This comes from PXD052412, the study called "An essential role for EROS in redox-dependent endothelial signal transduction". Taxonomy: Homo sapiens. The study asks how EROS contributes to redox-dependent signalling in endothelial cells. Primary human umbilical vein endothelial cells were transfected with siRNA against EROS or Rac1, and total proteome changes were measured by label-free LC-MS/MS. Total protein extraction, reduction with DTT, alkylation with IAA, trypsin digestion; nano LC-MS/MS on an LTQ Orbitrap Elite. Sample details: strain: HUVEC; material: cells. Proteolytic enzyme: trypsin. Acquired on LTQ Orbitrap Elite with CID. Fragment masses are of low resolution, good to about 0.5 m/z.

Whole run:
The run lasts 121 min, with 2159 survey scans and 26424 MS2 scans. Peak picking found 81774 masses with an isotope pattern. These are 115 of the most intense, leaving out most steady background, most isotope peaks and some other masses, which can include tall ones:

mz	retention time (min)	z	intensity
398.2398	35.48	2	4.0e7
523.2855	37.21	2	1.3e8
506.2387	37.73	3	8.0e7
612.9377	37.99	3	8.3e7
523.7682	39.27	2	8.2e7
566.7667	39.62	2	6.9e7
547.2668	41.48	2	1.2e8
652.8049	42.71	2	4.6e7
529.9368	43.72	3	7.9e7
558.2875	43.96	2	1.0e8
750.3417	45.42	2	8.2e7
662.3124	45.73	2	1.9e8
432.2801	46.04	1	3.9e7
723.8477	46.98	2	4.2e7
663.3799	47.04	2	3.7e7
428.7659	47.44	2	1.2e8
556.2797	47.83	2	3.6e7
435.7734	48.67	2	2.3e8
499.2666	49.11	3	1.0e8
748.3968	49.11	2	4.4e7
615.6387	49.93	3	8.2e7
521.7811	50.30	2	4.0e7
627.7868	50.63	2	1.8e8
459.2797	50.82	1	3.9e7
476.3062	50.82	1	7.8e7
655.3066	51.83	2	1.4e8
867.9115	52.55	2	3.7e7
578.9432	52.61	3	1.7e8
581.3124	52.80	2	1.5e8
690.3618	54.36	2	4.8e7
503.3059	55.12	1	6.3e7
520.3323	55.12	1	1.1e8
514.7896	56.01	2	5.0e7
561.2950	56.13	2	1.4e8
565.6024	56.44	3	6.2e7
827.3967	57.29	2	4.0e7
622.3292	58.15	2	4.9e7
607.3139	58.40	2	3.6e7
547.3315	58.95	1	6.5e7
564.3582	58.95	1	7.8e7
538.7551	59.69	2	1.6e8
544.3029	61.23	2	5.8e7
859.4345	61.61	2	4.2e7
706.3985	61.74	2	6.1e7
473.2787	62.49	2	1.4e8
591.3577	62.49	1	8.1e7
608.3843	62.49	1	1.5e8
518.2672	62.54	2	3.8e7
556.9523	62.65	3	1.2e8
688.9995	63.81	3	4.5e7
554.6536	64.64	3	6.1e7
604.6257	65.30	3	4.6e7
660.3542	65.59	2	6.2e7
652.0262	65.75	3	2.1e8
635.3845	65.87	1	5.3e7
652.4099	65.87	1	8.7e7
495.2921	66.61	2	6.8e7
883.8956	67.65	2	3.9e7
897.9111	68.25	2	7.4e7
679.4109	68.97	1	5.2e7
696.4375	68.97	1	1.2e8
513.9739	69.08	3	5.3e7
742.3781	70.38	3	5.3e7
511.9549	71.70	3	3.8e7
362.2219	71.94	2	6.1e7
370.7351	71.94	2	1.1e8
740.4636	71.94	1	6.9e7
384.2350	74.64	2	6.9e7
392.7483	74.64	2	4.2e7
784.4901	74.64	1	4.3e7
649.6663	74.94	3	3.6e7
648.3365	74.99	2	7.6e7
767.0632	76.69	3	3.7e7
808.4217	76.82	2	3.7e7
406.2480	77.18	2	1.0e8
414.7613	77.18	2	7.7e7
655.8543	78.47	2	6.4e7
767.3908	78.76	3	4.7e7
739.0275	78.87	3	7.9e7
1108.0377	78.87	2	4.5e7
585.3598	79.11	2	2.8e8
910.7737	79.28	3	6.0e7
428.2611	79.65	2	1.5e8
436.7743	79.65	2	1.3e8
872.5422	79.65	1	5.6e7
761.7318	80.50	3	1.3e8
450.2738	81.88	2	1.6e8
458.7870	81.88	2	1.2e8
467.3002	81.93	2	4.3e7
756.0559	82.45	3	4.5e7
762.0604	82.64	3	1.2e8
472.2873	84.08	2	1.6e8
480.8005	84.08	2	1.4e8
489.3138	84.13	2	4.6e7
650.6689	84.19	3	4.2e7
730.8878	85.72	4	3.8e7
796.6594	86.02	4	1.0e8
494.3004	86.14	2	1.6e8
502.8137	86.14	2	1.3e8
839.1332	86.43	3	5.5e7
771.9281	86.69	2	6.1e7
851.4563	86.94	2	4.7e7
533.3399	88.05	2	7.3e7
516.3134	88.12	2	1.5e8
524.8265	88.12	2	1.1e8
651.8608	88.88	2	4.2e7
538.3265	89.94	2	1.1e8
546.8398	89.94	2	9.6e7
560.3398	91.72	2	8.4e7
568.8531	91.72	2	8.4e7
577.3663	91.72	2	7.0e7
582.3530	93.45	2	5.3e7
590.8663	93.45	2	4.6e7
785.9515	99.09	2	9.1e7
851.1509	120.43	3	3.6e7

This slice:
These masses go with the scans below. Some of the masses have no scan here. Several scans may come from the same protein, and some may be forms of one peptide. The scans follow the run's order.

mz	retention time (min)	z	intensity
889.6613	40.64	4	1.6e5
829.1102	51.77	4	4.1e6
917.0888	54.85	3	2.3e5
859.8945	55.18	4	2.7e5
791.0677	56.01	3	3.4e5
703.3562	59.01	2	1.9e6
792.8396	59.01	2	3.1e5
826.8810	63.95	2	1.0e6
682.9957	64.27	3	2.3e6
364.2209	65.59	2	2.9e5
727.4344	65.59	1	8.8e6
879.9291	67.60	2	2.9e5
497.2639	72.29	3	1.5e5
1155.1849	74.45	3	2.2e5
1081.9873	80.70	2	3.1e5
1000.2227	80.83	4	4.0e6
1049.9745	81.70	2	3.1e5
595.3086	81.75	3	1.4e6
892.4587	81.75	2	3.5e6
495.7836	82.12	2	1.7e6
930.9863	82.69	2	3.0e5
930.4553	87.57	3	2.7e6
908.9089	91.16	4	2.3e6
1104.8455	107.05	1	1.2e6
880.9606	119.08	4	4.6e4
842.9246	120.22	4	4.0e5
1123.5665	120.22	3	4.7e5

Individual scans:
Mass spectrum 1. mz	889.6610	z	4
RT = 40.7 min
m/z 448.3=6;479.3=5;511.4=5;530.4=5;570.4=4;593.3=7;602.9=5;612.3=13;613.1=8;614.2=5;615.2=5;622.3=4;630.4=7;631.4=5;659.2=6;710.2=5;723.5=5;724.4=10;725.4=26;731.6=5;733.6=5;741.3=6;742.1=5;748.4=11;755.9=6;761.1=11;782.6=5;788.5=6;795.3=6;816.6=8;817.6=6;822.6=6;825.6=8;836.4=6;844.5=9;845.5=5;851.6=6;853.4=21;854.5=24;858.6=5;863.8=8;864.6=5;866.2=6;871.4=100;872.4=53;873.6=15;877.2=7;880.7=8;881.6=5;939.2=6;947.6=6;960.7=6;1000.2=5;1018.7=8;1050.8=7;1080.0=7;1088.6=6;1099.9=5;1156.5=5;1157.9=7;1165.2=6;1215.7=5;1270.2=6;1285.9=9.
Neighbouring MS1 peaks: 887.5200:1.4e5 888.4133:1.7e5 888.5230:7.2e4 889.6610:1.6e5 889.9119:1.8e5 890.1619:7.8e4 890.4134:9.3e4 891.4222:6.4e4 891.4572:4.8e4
Identified fragments:
731.6,y6
761.1,b13++
880.7,b25+++
853.4,y17-H2O++
816.6,y24-H2O+++
844.5,b7-H2O
Ranked matches:
* EQHQHSDLDSNQTHSSGTVTSSSSTANIDDLKK as its M+1 isotope 45%
Source protein: Cytoskeleton-associated protein 5 (CKAP5, Q14008), if the peptide is right

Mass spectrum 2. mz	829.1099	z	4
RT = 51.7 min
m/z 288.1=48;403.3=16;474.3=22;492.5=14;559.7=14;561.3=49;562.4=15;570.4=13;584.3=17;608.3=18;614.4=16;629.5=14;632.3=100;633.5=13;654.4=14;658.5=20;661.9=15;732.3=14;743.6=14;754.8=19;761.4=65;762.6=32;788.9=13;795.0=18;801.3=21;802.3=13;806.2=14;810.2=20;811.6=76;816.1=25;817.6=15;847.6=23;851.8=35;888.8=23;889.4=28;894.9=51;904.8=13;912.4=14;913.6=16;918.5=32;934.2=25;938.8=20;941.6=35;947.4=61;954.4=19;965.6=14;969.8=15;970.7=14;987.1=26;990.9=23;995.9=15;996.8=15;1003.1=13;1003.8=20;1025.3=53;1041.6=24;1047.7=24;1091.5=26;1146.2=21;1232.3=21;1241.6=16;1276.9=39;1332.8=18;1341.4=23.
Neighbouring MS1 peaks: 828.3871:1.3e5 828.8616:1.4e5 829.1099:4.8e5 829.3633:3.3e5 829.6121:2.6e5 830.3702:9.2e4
Identified fragments:
288.1,y2
403.3,y3
474.3,y4
561.3,y5
632.3,y6
761.4,y7
889.4,y9
810.2,y15++
938.8,y17++
995.9,y18++
1047.7,y29+++
661.9,b13++
847.6,b16++
904.8,b17++
1091.5,b20++
1276.9,b24++
987.1,y18-H2O++
562.4,y5 M+1
633.5,y6 M+1
Ranked matches:
* TAMSTPHVAEPAENEQDEQDENGAEASADLR as its M+1 isotope 65%
* TAMSTPHVAEPAEN[Deamidated]EQDEQDENGAEASADLR 10%
* TAMSTPHVAEPAENEQDEQDEN[Deamidated]GAEASADLR 5%
Source protein: Moesin (MSN, P26038), if the peptide is right

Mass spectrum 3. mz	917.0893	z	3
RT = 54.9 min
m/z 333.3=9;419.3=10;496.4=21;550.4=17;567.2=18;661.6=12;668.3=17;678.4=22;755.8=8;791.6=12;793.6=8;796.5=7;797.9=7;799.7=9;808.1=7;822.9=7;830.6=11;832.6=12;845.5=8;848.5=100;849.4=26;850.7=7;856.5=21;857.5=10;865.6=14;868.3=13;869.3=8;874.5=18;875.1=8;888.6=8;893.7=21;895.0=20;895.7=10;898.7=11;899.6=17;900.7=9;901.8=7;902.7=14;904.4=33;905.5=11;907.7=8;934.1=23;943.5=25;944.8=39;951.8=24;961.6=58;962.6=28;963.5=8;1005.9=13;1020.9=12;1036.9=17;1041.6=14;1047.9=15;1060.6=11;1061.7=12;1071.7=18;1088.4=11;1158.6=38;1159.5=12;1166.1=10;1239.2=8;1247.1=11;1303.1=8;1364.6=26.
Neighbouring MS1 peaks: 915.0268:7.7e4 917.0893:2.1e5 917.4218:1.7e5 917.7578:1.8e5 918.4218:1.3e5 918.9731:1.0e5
Identified fragments:
333.3,y3
496.4,y4
567.2,y5
668.3,y6
856.5,y8
943.5,y9
1071.7,y10
1158.6,y11
1247.1,y24++
874.5,y25+++
893.7,y26+++
796.5,b16++
904.4,b18++
1041.6,b21++
895.0,b18-H2O++
857.5,y8 M+1
1159.5,y11 M+1
Ranked matches:
* AGQCVIGLQM[+15.9949]GTNKCASQSGMTAYGTR 90%
Source protein: Calponin-2 (CNN2, Q99439)

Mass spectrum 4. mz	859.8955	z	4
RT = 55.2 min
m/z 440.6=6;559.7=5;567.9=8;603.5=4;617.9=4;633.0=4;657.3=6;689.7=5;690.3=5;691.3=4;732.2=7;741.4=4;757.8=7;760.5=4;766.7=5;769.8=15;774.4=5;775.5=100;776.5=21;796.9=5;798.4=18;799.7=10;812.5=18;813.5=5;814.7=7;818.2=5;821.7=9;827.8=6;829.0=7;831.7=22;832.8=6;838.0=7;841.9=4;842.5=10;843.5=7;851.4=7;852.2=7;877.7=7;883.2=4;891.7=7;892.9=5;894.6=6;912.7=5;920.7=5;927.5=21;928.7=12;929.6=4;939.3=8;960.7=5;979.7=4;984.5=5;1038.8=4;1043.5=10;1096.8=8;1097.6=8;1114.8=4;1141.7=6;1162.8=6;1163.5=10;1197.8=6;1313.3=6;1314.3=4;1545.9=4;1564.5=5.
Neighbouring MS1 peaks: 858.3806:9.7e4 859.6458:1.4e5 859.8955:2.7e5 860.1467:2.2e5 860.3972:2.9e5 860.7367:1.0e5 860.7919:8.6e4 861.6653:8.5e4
Identified fragments:
812.5,y6
927.5,y7
799.7,y13++
842.5,b9
891.7,b18++
1097.6,b22++
843.5,b9 M+1
928.7,y7 M+1
Ranked matches:
* QLSQATAAATNHTTDNGVGPEEESVDPNQYYK as its M+1 isotope 85%
Source protein: Lysine--tRNA ligase (KARS1, Q15046)

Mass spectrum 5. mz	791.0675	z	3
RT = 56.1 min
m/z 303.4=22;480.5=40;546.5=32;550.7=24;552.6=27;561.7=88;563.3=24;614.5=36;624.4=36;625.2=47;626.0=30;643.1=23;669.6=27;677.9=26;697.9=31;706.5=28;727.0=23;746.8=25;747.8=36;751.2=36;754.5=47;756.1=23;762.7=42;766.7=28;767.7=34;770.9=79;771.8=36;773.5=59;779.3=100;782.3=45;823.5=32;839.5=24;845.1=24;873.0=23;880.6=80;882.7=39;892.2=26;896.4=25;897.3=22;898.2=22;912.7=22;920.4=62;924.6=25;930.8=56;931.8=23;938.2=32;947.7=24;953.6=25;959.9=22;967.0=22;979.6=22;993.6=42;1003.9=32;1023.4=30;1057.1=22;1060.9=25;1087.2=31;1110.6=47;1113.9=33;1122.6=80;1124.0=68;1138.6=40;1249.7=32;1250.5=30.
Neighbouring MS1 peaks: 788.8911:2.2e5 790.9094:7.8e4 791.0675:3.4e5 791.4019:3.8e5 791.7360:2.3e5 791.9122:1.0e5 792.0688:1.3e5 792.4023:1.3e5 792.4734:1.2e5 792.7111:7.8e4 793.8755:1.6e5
Identified fragments:
480.5,y4
624.4,y6
823.5,y9
924.6,y10
1122.6,y12
561.7,y12++
746.8,y15++
896.4,y18++
880.6,b9
993.6,b10
1249.7,b12
563.3,b6-NH3
1250.5,b12 M+1
Ranked matches:
* QPGPVTN[Deamidated]GQLQQPTTGAASGGYIK 55%
* QPGPVTNGQ[Deamidated]LQQPTTGAASGGYIK 25%
Source protein: Synaptosomal-associated protein 23 (SNAP23, O00161), if the peptide is right

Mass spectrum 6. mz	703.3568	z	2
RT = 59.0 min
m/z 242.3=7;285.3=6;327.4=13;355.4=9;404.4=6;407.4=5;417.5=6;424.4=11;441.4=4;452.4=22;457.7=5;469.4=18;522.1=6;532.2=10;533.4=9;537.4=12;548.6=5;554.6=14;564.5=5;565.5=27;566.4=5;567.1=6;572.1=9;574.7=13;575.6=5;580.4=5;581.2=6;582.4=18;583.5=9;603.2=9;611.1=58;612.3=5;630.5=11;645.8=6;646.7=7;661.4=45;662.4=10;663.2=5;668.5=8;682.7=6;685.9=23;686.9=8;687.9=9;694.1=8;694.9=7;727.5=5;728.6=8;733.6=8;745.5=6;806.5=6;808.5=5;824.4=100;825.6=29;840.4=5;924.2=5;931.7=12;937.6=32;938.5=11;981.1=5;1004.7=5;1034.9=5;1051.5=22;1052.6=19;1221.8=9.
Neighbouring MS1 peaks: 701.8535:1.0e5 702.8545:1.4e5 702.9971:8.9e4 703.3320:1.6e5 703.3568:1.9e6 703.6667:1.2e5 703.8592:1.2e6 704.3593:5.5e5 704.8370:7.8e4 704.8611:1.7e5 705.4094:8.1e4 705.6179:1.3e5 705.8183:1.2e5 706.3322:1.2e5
Identified fragments:
532.2,y4
661.4,y5
824.4,y6
937.6,y7
1051.5,y8
1221.8,y10
611.1,y10++
242.3,b3
355.4,b4
469.4,b5
582.4,b6
745.5,b7
806.5,y6-H2O
452.4,b5-NH3
564.5,b6-H2O
565.5,b6-NH3
727.5,b7-H2O
327.4,a4
441.4,a5
566.4,b6-NH3 M+1
583.5,b6 M+1
662.4,y5 M+1
825.6,y6 M+1
938.5,y7 M+1
Ranked matches:
* ALGLNIYEQNDR 99%
Source protein: Moesin (MSN, P26038)

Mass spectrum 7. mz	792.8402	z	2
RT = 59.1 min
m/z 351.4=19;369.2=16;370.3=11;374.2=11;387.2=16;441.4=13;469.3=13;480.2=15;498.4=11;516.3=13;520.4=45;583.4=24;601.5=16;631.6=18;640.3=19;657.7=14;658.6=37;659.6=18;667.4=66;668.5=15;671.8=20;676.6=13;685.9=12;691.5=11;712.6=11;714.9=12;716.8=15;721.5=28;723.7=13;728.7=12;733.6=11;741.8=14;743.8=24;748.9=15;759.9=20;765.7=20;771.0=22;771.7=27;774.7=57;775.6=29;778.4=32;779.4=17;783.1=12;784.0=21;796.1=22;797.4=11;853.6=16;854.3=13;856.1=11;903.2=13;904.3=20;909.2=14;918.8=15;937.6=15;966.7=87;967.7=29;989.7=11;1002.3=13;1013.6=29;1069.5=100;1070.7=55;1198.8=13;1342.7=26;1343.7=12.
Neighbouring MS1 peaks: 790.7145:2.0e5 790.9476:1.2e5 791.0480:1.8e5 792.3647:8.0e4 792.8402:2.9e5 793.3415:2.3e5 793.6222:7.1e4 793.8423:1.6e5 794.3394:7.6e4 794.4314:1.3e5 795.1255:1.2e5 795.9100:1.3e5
Identified fragments:
520.4,y4
667.4,y5
966.7,y8
1069.5,y9
1342.7,y12
671.8,y12++
728.7,y13++
387.2,b4
516.3,b5
778.4,y6-H2O
369.2,b4-H2O
498.4,b5-H2O
601.5,b6-H2O
784.0,prec-H2O++
668.5,y5 M+1
779.4,y6-H2O M+1
967.7,y8 M+1
1070.7,y9 M+1
1343.7,y12 M+1
Ranked matches:
* ELGSECGIEFDEEK 90%
Source protein: Dolichyl-diphosphooligosaccharide--protein glycosyltransferase 48 kDa subunit (DDOST, P39656)

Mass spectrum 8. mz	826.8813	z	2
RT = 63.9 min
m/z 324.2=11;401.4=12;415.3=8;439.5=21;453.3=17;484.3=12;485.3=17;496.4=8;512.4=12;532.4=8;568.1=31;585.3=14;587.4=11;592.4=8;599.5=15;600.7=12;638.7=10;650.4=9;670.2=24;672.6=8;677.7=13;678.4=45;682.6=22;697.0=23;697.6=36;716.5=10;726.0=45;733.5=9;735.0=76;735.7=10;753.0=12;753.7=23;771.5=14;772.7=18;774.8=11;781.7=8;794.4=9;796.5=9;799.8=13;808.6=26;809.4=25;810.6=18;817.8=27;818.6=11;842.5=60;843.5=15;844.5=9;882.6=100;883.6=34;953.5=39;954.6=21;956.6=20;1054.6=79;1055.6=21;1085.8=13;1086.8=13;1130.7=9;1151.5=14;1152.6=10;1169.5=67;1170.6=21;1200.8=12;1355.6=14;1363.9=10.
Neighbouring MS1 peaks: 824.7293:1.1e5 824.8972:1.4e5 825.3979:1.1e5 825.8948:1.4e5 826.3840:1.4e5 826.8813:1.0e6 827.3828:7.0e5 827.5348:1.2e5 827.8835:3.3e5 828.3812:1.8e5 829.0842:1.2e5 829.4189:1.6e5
Identified fragments:
453.3,y3
568.1,y4
697.6,y5
882.6,y7
953.5,y8
1054.6,y9
1169.5,y10
585.3,y10++
1355.6,y11
678.4,y11++
735.0,y12++
484.3,b4
599.5,b5
771.5,b7
956.6,b9
1085.8,b10
1200.8,b11
1363.9,b12
883.6,y7 M+1
954.6,y8 M+1
1055.6,y9 M+1
1170.6,y10 M+1
Ranked matches:
* LALWDTAGQEDYDR 99%
Source protein: Rho-related GTP-binding protein RhoC (RHOC, P08134) (or a close relative)

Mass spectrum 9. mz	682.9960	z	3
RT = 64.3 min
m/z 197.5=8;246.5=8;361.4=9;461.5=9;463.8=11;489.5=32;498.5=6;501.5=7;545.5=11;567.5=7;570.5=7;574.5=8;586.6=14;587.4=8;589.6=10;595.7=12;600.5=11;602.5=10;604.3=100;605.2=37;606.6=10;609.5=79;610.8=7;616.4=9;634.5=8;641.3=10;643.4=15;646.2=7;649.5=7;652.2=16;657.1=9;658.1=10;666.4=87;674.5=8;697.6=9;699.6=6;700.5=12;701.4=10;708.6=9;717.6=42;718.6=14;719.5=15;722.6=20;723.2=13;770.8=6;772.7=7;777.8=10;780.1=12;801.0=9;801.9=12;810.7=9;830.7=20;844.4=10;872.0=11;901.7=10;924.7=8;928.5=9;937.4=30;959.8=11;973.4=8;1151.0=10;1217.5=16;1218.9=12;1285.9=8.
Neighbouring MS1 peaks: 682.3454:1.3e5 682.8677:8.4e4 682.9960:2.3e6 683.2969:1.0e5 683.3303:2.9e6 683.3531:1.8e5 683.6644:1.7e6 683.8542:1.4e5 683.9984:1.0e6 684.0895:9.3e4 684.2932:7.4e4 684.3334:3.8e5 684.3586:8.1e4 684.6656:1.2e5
Identified fragments:
609.5,y11++
666.4,y12++
780.1,y14++
830.7,y15++
959.8,y17++
570.5,b11++
700.5,b13++
937.4,b17++
Ranked matches:
* EEETARIGPGVMESKEER 95%
Source protein: Isoform 2 of Protein BEX2 (BEX2, Q9BXY8-2)

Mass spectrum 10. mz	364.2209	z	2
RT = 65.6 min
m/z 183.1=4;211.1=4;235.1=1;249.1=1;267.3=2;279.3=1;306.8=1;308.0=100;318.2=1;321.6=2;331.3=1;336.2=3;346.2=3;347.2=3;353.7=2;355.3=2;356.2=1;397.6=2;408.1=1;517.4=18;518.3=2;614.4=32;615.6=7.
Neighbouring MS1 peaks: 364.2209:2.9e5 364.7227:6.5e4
Identified fragments:
517.4,y5
614.4,y6
308.0,y6++
211.1,b2
183.1,a2
518.3,y5 M+1
615.6,y6 M+1
Ranked matches:
* LPLDAAK 85%
Source protein: Transmembrane glycoprotein NMB (GPNMB, Q14956)

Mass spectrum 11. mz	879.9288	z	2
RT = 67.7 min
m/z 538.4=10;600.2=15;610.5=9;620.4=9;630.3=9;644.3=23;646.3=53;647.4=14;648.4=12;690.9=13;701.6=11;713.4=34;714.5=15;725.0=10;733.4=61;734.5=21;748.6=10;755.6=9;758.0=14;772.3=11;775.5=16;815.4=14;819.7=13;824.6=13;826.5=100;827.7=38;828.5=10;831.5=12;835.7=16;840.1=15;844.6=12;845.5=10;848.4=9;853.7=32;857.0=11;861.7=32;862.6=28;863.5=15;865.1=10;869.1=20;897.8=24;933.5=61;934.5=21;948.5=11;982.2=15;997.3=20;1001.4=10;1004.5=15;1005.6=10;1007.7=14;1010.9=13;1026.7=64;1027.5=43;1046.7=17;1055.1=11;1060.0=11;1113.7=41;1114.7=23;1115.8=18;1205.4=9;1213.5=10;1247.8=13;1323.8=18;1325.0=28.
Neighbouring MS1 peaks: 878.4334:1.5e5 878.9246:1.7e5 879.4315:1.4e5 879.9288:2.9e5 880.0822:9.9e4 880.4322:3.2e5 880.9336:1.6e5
Identified fragments:
646.3,y7
733.4,y8
933.5,y10
1046.7,y11
600.2,b6
713.4,b7
826.5,b8
1026.7,b10
1113.7,b11
1323.8,b13
647.4,y7 M+1
714.5,b7 M+1
734.5,y8 M+1
827.7,b8 M+1
934.5,y10 M+1
1027.5,b10 M+1
1114.7,b11 M+1
Ranked matches:
* DRAEGALLAESPLGSSDA 99%
Source protein: C-type lectin domain family 14 member A (CLEC14A, Q86T13)

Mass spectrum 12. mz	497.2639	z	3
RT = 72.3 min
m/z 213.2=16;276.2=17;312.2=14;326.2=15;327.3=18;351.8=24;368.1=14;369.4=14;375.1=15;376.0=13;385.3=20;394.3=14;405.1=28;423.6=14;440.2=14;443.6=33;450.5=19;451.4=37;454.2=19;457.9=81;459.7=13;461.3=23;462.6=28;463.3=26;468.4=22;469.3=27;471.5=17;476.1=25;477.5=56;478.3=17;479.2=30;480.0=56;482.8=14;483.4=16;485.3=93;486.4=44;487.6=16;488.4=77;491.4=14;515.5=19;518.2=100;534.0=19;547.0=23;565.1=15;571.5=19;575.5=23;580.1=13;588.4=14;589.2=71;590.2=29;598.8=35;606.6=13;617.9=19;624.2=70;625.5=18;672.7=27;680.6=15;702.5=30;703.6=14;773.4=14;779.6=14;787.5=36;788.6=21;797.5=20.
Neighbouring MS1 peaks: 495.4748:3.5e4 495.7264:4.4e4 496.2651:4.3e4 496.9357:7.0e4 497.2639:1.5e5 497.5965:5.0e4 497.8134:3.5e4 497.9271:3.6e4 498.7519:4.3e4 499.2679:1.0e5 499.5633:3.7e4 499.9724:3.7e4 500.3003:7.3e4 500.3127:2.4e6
Identified fragments:
276.2,y2
405.1,y3
518.2,y4
589.2,y5
351.8,y6++
457.9,y8++
515.5,y9++
461.3,b4
451.4,b8++
598.8,b11-H2O++
590.2,y5 M+1
Ranked matches:
* LAYIN[Deamidated]PDLALEEK 90%
Source protein: Stress-induced-phosphoprotein 1 (STIP1, P31948)

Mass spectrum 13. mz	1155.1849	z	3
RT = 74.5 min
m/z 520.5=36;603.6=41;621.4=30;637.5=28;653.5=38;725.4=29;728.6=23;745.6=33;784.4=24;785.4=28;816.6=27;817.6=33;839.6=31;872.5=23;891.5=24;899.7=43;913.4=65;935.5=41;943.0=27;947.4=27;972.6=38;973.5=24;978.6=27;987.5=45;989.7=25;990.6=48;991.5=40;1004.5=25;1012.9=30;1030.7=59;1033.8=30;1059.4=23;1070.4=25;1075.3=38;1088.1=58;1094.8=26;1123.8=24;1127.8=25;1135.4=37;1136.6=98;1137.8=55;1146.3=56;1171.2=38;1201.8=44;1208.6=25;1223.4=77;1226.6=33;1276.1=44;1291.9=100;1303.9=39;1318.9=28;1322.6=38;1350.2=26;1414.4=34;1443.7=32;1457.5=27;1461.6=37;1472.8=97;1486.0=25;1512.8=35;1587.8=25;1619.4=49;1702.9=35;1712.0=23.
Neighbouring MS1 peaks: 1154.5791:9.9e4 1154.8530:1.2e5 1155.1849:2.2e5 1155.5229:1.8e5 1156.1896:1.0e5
Identified fragments:
520.5,y4
621.4,y5
784.4,y6
913.4,y7
1303.9,y10
1461.6,y12
989.7,y17++
1322.6,y23++
1587.8,b16
1702.9,b17
1030.7,b21++
1226.6,b24++
1276.1,b25++
1472.8,b28++
785.4,b16-H2O++
Ranked matches:
* AHIAN[+0.9840]PSGASTECFVTDNADGTYQVEYTPFEK 35%
* AHIANPSGASTECFVTDN[+0.9840]ADGTYQVEYTPFEK 35%
Source protein: Filamin-B (FLNB, O75369), if the peptide is right

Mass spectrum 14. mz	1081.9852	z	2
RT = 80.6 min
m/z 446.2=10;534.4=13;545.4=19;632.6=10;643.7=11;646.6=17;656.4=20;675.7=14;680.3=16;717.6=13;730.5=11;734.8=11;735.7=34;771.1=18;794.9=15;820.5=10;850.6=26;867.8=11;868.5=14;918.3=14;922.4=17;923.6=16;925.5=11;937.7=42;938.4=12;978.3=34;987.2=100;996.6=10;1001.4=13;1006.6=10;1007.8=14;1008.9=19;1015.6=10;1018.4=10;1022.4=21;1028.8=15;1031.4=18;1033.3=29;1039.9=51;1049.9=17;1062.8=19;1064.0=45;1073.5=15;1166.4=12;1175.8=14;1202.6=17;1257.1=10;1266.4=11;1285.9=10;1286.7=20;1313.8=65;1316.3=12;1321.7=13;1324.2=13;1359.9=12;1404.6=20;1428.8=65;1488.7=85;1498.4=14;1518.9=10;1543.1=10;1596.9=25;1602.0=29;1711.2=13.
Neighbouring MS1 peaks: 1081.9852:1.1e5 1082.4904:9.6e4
Identified fragments:
735.7,y8
850.6,y9
1286.7,y13
1488.7,y15
1602.0,y16
1008.9,y19++
675.7,b5
1006.6,b8
1313.8,b11
1428.8,b12
1596.9,b14
937.7,b17++
987.2,b18++
717.6,y8-H2O
534.4,a4
Ranked matches:
* FWEVISDEHGIDPAGGYVGD 99%
Source protein: Tubulin beta-6 chain (TUBB6, Q9BUF5)

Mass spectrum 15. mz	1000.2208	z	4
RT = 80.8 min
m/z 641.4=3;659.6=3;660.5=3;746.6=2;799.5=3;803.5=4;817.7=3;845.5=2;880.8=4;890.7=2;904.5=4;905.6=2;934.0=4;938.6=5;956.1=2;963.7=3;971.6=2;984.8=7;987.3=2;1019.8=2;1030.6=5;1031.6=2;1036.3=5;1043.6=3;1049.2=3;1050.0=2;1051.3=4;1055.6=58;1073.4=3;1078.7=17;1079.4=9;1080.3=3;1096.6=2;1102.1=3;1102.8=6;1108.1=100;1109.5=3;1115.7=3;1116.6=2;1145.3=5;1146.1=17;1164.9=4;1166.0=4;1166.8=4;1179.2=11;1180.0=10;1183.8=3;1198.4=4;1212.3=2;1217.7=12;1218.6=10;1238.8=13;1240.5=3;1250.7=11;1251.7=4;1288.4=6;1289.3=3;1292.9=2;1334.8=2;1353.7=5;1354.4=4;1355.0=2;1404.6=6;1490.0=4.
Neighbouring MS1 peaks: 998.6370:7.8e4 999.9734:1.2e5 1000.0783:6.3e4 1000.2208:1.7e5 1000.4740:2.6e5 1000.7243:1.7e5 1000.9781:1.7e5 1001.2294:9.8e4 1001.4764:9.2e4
Identified fragments:
803.5,y7
904.5,y8
1115.7,y20++
1238.8,y22++
1288.4,y23++
1353.7,y24++
1078.7,y30+++
1179.2,y33+++
1217.7,y34+++
1250.7,y35+++
905.6,y8 M+1
Ranked matches:
* FTVDTISAGQGDVMVFVEDPEGNKEEAQVTPDSDKNK as its M+1 isotope 75%
* FTVDTISAGQ[Deamidated]GDVMVFVEDPEGNKEEAQVTPDSDKNK 5%
Source protein: Filamin-B (FLNB, O75369), if the peptide is right

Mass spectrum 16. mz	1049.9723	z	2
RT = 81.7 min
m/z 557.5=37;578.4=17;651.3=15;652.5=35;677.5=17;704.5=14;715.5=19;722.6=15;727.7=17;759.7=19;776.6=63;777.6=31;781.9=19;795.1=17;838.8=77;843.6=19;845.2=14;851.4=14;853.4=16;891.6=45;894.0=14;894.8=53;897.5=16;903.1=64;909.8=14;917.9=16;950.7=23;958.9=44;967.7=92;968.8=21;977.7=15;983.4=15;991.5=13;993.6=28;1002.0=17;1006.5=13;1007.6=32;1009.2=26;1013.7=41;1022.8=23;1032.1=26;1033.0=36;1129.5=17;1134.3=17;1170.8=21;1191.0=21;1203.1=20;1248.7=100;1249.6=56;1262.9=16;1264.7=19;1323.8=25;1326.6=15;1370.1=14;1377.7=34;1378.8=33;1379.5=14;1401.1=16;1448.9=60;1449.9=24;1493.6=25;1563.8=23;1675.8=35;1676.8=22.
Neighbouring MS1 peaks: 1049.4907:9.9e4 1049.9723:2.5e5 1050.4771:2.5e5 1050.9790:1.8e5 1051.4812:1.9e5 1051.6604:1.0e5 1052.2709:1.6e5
Identified fragments:
651.3,y5
722.6,y6
851.4,y7
1323.8,y11
1493.6,y13
677.5,b6
776.6,b7
891.6,b8
1006.5,b9
1248.7,b11
1377.7,b12
1448.9,b13
1675.8,b15
838.8,b15++
903.1,b16++
967.7,b17++
704.5,y6-H2O
578.4,a5
777.6,b7 M+1
1249.6,b11 M+1
1378.8,b12 M+1
1449.9,b13 M+1
1676.8,b15 M+1
Ranked matches:
* KADYQAVDDEIEANLEEF 99%
Source protein: Calpain-2 catalytic subunit (CAPN2, P17655)

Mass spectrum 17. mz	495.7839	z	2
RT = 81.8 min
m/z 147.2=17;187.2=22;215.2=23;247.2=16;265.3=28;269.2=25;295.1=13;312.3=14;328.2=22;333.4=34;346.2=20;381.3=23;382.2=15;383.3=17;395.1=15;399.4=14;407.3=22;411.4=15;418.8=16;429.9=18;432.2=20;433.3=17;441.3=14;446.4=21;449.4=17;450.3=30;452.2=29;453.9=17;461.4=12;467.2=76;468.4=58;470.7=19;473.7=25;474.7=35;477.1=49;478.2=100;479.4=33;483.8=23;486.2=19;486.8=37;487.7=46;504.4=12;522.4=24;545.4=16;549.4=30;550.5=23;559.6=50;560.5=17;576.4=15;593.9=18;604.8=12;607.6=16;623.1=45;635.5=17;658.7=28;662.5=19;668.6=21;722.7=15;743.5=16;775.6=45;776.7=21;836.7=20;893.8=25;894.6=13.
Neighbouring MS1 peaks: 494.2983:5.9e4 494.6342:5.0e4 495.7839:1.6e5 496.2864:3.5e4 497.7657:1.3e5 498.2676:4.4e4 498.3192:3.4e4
Identified fragments:
147.2,y1
333.4,y3
446.4,y4
559.6,y5
722.7,y6
836.7,y7
893.8,y8
269.2,b3
545.4,b5
486.8,prec-H2O++
560.5,y5 M+1
894.6,y8 M+1
Ranked matches:
* PGNYLISVK 99%
Source protein: Filamin-B (FLNB, O75369)

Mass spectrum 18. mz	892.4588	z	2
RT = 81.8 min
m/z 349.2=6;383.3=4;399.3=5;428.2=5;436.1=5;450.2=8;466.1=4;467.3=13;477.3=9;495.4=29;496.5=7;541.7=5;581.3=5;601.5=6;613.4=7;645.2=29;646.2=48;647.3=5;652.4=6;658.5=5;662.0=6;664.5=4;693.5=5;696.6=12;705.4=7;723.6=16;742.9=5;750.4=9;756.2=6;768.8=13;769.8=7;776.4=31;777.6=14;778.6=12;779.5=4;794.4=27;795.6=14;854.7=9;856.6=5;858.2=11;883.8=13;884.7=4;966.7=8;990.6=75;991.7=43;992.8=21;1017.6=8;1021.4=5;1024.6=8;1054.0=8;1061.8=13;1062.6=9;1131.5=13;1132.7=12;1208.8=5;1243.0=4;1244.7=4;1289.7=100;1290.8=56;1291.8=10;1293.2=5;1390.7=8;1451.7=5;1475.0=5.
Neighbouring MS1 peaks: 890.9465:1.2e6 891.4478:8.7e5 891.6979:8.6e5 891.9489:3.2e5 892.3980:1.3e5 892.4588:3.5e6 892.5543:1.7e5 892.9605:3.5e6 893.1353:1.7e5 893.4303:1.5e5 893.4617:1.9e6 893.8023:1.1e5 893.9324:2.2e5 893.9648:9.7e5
Identified fragments:
990.6,y9
1061.8,y10
1289.7,y12
1390.7,y13
495.4,b4
723.6,b6
794.4,b7
1451.7,b13
768.8,y14-H2O++
477.3,b4-H2O
705.4,b6-H2O
776.4,b7-H2O
1208.8,b11-NH3
467.3,a4
883.8,prec-H2O++
496.5,b4 M+1
777.6,b7-H2O M+1
795.6,b7 M+1
991.7,y9 M+1
1290.8,y12 M+1
Ranked matches:
* VMYTPMAPGNYLISVK 90%
Source protein: Filamin-B (FLNB, O75369)

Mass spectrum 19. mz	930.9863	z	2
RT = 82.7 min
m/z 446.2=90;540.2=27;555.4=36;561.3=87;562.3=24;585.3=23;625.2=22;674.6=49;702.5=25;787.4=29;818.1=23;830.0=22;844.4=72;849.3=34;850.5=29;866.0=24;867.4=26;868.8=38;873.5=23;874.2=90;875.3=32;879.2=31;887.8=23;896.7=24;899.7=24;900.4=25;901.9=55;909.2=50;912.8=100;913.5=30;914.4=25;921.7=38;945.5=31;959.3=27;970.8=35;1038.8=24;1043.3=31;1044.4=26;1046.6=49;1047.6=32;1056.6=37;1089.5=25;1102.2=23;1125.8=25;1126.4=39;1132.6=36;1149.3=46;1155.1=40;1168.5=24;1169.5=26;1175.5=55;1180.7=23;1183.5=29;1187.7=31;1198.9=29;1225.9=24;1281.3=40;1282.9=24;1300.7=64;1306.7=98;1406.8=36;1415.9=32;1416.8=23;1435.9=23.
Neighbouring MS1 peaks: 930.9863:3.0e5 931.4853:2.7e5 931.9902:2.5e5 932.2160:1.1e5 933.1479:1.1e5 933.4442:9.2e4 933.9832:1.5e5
Identified fragments:
446.2,y4
561.3,y5
787.4,y7
844.4,y8
945.5,y9
1046.6,y10
1175.5,y11
1306.7,y12
818.1,y15++
555.4,b5
1187.7,b11
1300.7,b12
1415.9,b13
1056.6,b10-H2O
562.3,y5 M+1
1047.6,y10 M+1
1416.8,b13 M+1
Ranked matches:
* LISLQMETTGLIDPDSK 99%
Source protein: Microtubule-actin cross-linking factor 1, isoforms 1/2/3/4/5 (MACF1, Q9UPN3)

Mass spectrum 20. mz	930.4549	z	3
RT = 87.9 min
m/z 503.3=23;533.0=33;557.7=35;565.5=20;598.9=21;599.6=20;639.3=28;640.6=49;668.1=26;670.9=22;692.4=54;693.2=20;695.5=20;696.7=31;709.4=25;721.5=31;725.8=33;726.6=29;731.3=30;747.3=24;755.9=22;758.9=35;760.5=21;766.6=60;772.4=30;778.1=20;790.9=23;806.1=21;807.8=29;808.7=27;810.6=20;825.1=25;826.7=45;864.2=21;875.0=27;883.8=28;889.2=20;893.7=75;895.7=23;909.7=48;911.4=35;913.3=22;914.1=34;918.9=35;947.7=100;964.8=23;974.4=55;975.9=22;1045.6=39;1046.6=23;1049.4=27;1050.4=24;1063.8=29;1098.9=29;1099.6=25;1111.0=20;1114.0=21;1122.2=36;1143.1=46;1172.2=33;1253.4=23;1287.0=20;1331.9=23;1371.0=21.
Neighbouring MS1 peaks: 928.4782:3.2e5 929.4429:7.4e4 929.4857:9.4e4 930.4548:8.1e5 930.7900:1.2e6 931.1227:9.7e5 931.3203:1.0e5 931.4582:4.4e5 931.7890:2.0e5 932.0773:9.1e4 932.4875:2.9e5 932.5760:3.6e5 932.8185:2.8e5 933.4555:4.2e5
Identified fragments:
893.7,y9
1063.8,y11
640.6,b7
826.7,b9
1331.9,b14
772.4,b17++
807.8,b18++
864.2,b19++
1049.4,b23++
1098.9,b24++
883.8,b20-H2O++
Ranked matches:
* VGEAGLLSVDCSEAGPGALGLEAVSDSGTK 60%
Source protein: Filamin-B (FLNB, O75369), if the peptide is right

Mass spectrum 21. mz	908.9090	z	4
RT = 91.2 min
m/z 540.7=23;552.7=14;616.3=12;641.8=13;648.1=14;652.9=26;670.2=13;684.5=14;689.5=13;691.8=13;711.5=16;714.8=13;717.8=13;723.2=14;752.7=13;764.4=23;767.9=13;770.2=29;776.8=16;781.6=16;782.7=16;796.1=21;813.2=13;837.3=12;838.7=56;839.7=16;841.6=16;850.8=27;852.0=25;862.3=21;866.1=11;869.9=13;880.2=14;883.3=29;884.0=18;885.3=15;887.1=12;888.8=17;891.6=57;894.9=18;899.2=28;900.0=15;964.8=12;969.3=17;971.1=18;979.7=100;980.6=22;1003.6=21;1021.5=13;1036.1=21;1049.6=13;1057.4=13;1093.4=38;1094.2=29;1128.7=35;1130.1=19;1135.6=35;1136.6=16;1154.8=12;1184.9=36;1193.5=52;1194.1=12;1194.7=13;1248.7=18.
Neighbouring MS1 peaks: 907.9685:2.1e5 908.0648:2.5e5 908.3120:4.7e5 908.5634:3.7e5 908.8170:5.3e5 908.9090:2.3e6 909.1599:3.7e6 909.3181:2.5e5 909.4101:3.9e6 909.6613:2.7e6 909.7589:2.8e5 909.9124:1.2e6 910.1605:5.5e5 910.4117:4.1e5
Against scan 16, the neutral mass is about 1533.68 Da heavier. The peaks in common include scan 16's b8, b11 and b15++.
Identified fragments:
979.7,y16++
1036.1,y17++
1093.4,y18++
1128.7,y19++
1193.5,y20++
891.6,b8
1135.6,b10
1248.7,b11
689.5,b12++
838.7,b15++
1136.6,b10 M+1
Ranked matches:
* KADYQAVDDEIEANLEEFDISEDDIDDGFRR 90%
Source protein: Calpain-2 catalytic subunit (CAPN2, P17655)

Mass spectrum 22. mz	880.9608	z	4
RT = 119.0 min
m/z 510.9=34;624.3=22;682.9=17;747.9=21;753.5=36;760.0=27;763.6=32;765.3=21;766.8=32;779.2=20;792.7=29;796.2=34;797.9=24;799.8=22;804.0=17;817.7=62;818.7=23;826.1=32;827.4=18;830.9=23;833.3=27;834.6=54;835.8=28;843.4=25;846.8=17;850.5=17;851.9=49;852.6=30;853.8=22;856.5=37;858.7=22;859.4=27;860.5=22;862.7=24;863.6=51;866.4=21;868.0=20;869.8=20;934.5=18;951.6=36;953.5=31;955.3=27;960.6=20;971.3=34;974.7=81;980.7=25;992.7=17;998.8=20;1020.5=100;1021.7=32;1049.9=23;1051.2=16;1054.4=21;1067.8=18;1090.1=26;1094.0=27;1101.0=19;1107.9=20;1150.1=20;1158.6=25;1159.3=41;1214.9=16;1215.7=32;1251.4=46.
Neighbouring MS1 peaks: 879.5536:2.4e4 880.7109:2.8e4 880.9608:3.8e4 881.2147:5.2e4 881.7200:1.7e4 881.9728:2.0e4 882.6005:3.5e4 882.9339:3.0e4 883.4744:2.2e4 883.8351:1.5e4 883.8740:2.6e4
Identified fragments: none made
Ranked matches: no reliable match

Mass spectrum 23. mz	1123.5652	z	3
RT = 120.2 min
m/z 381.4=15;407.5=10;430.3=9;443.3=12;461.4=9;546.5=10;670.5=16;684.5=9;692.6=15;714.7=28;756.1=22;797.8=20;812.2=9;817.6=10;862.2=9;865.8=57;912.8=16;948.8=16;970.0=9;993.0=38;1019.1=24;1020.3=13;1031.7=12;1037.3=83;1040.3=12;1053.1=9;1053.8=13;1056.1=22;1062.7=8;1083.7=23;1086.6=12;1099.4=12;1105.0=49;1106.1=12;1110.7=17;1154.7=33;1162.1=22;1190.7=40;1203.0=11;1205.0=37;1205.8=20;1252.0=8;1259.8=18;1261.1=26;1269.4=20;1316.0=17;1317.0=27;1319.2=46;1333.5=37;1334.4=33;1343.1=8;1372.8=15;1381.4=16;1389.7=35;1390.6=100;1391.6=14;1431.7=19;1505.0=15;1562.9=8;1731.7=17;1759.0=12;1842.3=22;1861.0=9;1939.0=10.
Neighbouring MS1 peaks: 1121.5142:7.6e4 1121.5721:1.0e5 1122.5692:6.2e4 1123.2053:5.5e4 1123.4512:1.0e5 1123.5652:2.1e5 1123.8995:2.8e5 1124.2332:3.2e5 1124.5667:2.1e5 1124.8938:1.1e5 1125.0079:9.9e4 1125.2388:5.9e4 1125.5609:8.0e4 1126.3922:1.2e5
Identified fragments:
1317.0,y11
756.1,y13++
970.0,y17++
1205.0,y22++
1333.5,y24++
1389.7,y25++
1062.7,b9
461.4,b4-NH3
1316.0,b12-NH3
1203.0,b22-H2O++
Ranked matches:
* SFQDILEQTAAQVDALQGHLQQMEQEALVK 90%
Source protein: Microtubule-actin cross-linking factor 1, isoforms 1/2/3/4/5 (MACF1, Q9UPN3)

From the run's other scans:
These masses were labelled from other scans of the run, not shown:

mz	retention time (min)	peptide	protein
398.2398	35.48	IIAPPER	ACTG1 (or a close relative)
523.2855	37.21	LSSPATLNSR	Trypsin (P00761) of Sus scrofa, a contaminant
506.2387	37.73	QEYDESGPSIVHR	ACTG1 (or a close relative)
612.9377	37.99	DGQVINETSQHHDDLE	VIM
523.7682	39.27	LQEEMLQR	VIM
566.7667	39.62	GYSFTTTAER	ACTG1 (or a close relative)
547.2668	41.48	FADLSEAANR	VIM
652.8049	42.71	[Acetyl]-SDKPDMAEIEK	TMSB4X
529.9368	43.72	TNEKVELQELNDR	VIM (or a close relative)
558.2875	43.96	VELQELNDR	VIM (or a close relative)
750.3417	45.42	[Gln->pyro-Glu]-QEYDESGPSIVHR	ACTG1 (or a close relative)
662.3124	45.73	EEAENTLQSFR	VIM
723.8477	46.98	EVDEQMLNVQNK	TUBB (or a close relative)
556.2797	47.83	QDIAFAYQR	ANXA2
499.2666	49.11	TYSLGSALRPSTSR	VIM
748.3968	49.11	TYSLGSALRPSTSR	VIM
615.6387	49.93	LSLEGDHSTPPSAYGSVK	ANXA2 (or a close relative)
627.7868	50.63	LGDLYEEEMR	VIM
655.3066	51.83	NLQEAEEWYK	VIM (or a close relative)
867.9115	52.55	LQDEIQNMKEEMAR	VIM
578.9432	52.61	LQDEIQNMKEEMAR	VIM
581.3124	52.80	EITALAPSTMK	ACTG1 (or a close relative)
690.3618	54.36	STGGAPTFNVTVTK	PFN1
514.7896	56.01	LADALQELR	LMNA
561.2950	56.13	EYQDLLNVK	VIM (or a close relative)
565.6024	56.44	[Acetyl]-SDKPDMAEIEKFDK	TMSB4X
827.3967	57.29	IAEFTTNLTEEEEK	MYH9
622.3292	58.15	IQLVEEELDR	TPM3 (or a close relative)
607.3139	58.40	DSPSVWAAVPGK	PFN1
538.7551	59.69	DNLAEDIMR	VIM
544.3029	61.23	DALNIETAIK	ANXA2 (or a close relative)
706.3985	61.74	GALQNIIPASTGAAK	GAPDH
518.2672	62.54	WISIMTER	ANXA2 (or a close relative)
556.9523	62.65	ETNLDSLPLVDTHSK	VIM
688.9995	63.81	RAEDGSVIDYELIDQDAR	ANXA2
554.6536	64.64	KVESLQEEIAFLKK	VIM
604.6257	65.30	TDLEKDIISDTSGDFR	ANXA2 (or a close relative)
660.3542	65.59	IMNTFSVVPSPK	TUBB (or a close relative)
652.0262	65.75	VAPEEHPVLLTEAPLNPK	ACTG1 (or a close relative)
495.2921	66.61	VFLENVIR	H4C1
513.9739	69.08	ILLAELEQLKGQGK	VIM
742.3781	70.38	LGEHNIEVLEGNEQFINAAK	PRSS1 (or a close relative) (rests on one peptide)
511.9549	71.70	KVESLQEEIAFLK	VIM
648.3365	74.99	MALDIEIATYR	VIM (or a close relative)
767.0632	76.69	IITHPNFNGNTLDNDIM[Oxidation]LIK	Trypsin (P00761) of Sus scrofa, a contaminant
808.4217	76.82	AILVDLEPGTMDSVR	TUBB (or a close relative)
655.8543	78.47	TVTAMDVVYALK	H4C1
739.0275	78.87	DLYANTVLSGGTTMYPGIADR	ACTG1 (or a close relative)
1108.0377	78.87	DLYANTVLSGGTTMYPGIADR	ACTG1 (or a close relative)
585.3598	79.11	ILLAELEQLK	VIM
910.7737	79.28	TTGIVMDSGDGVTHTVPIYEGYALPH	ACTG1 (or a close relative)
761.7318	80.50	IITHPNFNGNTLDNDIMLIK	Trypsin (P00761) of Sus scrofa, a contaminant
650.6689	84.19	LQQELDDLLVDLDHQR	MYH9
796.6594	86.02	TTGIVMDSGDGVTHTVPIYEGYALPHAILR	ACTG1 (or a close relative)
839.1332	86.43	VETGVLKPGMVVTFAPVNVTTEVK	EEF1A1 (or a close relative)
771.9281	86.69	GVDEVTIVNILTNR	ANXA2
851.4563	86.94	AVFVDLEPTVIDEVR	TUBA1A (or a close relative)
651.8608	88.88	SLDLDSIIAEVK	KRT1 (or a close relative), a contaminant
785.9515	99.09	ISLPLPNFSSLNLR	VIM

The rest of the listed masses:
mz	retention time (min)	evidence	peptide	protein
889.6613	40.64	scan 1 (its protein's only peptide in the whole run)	EQHQHSDLDSNQTHSSGTVTSSSSTANIDDLKK as its M+1 isotope (only a guess)	CKAP5, if the peptide is right (rests on one peptide)
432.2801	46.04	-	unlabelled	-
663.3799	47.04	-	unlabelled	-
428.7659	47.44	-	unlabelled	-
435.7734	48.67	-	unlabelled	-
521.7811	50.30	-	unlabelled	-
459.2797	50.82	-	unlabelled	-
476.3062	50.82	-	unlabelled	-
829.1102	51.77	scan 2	TAMSTPHVAEPAENEQDEQDENGAEASADLR as its M+1 isotope (uncertain)	MSN, if the peptide is right
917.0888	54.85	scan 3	AGQCVIGLQM[+15.9949]GTNKCASQSGMTAYGTR	CNN2
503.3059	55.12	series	likely an ethoxylated polymer, in a series with steps of C2H4O	-
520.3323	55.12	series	likely an ethoxylated polymer, in a series with steps of C2H4O	-
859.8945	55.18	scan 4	QLSQATAAATNHTTDNGVGPEEESVDPNQYYK as its M+1 isotope	KARS1
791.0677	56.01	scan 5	QPGPVTN[Deamidated]GQLQQPTTGAASGGYIK (uncertain)	SNAP23, if the peptide is right
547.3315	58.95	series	likely an ethoxylated polymer, in a series with steps of C2H4O	-
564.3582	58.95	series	likely an ethoxylated polymer, in a series with steps of C2H4O	-
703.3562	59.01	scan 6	ALGLNIYEQNDR	MSN
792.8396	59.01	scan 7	ELGSECGIEFDEEK	DDOST
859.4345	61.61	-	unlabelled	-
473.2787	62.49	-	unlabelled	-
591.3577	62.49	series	likely an ethoxylated polymer, in a series with steps of C2H4O	-
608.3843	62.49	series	likely an ethoxylated polymer, in a series with steps of C2H4O	-
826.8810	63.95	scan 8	LALWDTAGQEDYDR	RHOC (or a close relative)
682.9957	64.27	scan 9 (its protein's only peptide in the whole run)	EEETARIGPGVMESKEER	BEX2 (rests on one peptide)
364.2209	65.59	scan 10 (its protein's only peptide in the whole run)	LPLDAAK	GPNMB (rests on one peptide)
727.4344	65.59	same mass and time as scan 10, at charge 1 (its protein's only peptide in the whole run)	LPLDAAK	GPNMB (rests on one peptide)
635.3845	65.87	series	likely an ethoxylated polymer, in a series with steps of C2H4O	-
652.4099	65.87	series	likely an ethoxylated polymer, in a series with steps of C2H4O	-
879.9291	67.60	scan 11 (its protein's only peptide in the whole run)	DRAEGALLAESPLGSSDA	CLEC14A (rests on one peptide)
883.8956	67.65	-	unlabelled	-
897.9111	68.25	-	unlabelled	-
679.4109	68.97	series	likely an ethoxylated polymer, in a series with steps of C2H4O	-
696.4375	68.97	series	likely an ethoxylated polymer, in a series with steps of C2H4O	-
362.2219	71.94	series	likely an ethoxylated polymer, in a series with steps of C2H4O	-
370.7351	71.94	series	likely an ethoxylated polymer, in a series with steps of C2H4O	-
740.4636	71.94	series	likely an ethoxylated polymer, in a series with steps of C2H4O	-
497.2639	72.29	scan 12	LAYIN[Deamidated]PDLALEEK	STIP1
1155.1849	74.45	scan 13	AHIAN[+0.9840]PSGASTECFVTDNADGTYQVEYTPFEK (only a guess)	FLNB, if the peptide is right
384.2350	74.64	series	likely an ethoxylated polymer, in a series with steps of C2H4O	-
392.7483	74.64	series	likely an ethoxylated polymer, in a series with steps of C2H4O	-
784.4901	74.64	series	likely an ethoxylated polymer, in a series with steps of C2H4O	-
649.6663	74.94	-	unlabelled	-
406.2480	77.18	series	likely an ethoxylated polymer, in a series with steps of C2H4O	-
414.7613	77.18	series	likely an ethoxylated polymer, in a series with steps of C2H4O	-
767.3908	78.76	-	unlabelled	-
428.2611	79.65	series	likely an ethoxylated polymer, in a series with steps of C2H4O	-
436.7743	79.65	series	likely an ethoxylated polymer, in a series with steps of C2H4O	-
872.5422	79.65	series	likely an ethoxylated polymer, in a series with steps of C2H4O	-
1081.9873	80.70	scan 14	FWEVISDEHGIDPAGGYVGD	TUBB6
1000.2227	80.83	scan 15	FTVDTISAGQGDVMVFVEDPEGNKEEAQVTPDSDKNK as its M+1 isotope (uncertain)	FLNB, if the peptide is right
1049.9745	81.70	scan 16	KADYQAVDDEIEANLEEF	CAPN2
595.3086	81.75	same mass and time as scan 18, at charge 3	VMYTPMAPGNYLISVK	FLNB
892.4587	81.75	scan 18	VMYTPMAPGNYLISVK	FLNB
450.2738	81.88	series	likely an ethoxylated polymer, in a series with steps of C2H4O	-
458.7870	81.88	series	likely an ethoxylated polymer, in a series with steps of C2H4O	-
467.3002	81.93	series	likely an ethoxylated polymer, in a series with steps of C2H4O	-
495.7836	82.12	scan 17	PGNYLISVK	FLNB
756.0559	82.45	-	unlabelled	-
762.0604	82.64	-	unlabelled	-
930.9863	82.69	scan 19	LISLQMETTGLIDPDSK	MACF1
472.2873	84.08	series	likely an ethoxylated polymer, in a series with steps of C2H4O	-
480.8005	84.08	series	likely an ethoxylated polymer, in a series with steps of C2H4O	-
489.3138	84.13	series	likely an ethoxylated polymer, in a series with steps of C2H4O	-
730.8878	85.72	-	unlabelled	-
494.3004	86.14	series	likely an ethoxylated polymer, in a series with steps of C2H4O	-
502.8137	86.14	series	likely an ethoxylated polymer, in a series with steps of C2H4O	-
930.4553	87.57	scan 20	VGEAGLLSVDCSEAGPGALGLEAVSDSGTK (uncertain)	FLNB, if the peptide is right
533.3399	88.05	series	likely an ethoxylated polymer, in a series with steps of C2H4O	-
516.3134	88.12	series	likely an ethoxylated polymer, in a series with steps of C2H4O	-
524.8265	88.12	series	likely an ethoxylated polymer, in a series with steps of C2H4O	-
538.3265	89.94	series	likely an ethoxylated polymer, in a series with steps of C2H4O	-
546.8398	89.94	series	likely an ethoxylated polymer, in a series with steps of C2H4O	-
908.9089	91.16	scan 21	KADYQAVDDEIEANLEEFDISEDDIDDGFRR	CAPN2
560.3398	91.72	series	likely an ethoxylated polymer, in a series with steps of C2H4O	-
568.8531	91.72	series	likely an ethoxylated polymer, in a series with steps of C2H4O	-
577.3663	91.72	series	likely an ethoxylated polymer, in a series with steps of C2H4O	-
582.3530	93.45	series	likely an ethoxylated polymer, in a series with steps of C2H4O	-
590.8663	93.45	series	likely an ethoxylated polymer, in a series with steps of C2H4O	-
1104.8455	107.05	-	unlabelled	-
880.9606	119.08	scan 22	unlabelled	-
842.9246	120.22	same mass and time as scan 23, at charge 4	SFQDILEQTAAQVDALQGHLQQMEQEALVK	MACF1
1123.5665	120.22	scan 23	SFQDILEQTAAQVDALQGHLQQMEQEALVK	MACF1
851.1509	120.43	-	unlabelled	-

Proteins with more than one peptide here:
- Scans 16 and 21: 2 peptides of Calpain-2 catalytic subunit (CAPN2, P17655). These scans cover residues 506-536 of its 700 residues.
- Scans 17 and 18: 2 peptides of Filamin-B (FLNB, O75369). These scans cover residues 2440-2455 of its 2602 residues. Scans 13, 15 and 20 may belong here too.
- Scans 19 and 23: 2 peptides of Microtubule-actin cross-linking factor 1, isoforms 1/2/3/4/5 (MACF1, Q9UPN3). These scans cover residues 2464-2480 and 3581-3610 of its 7388 residues.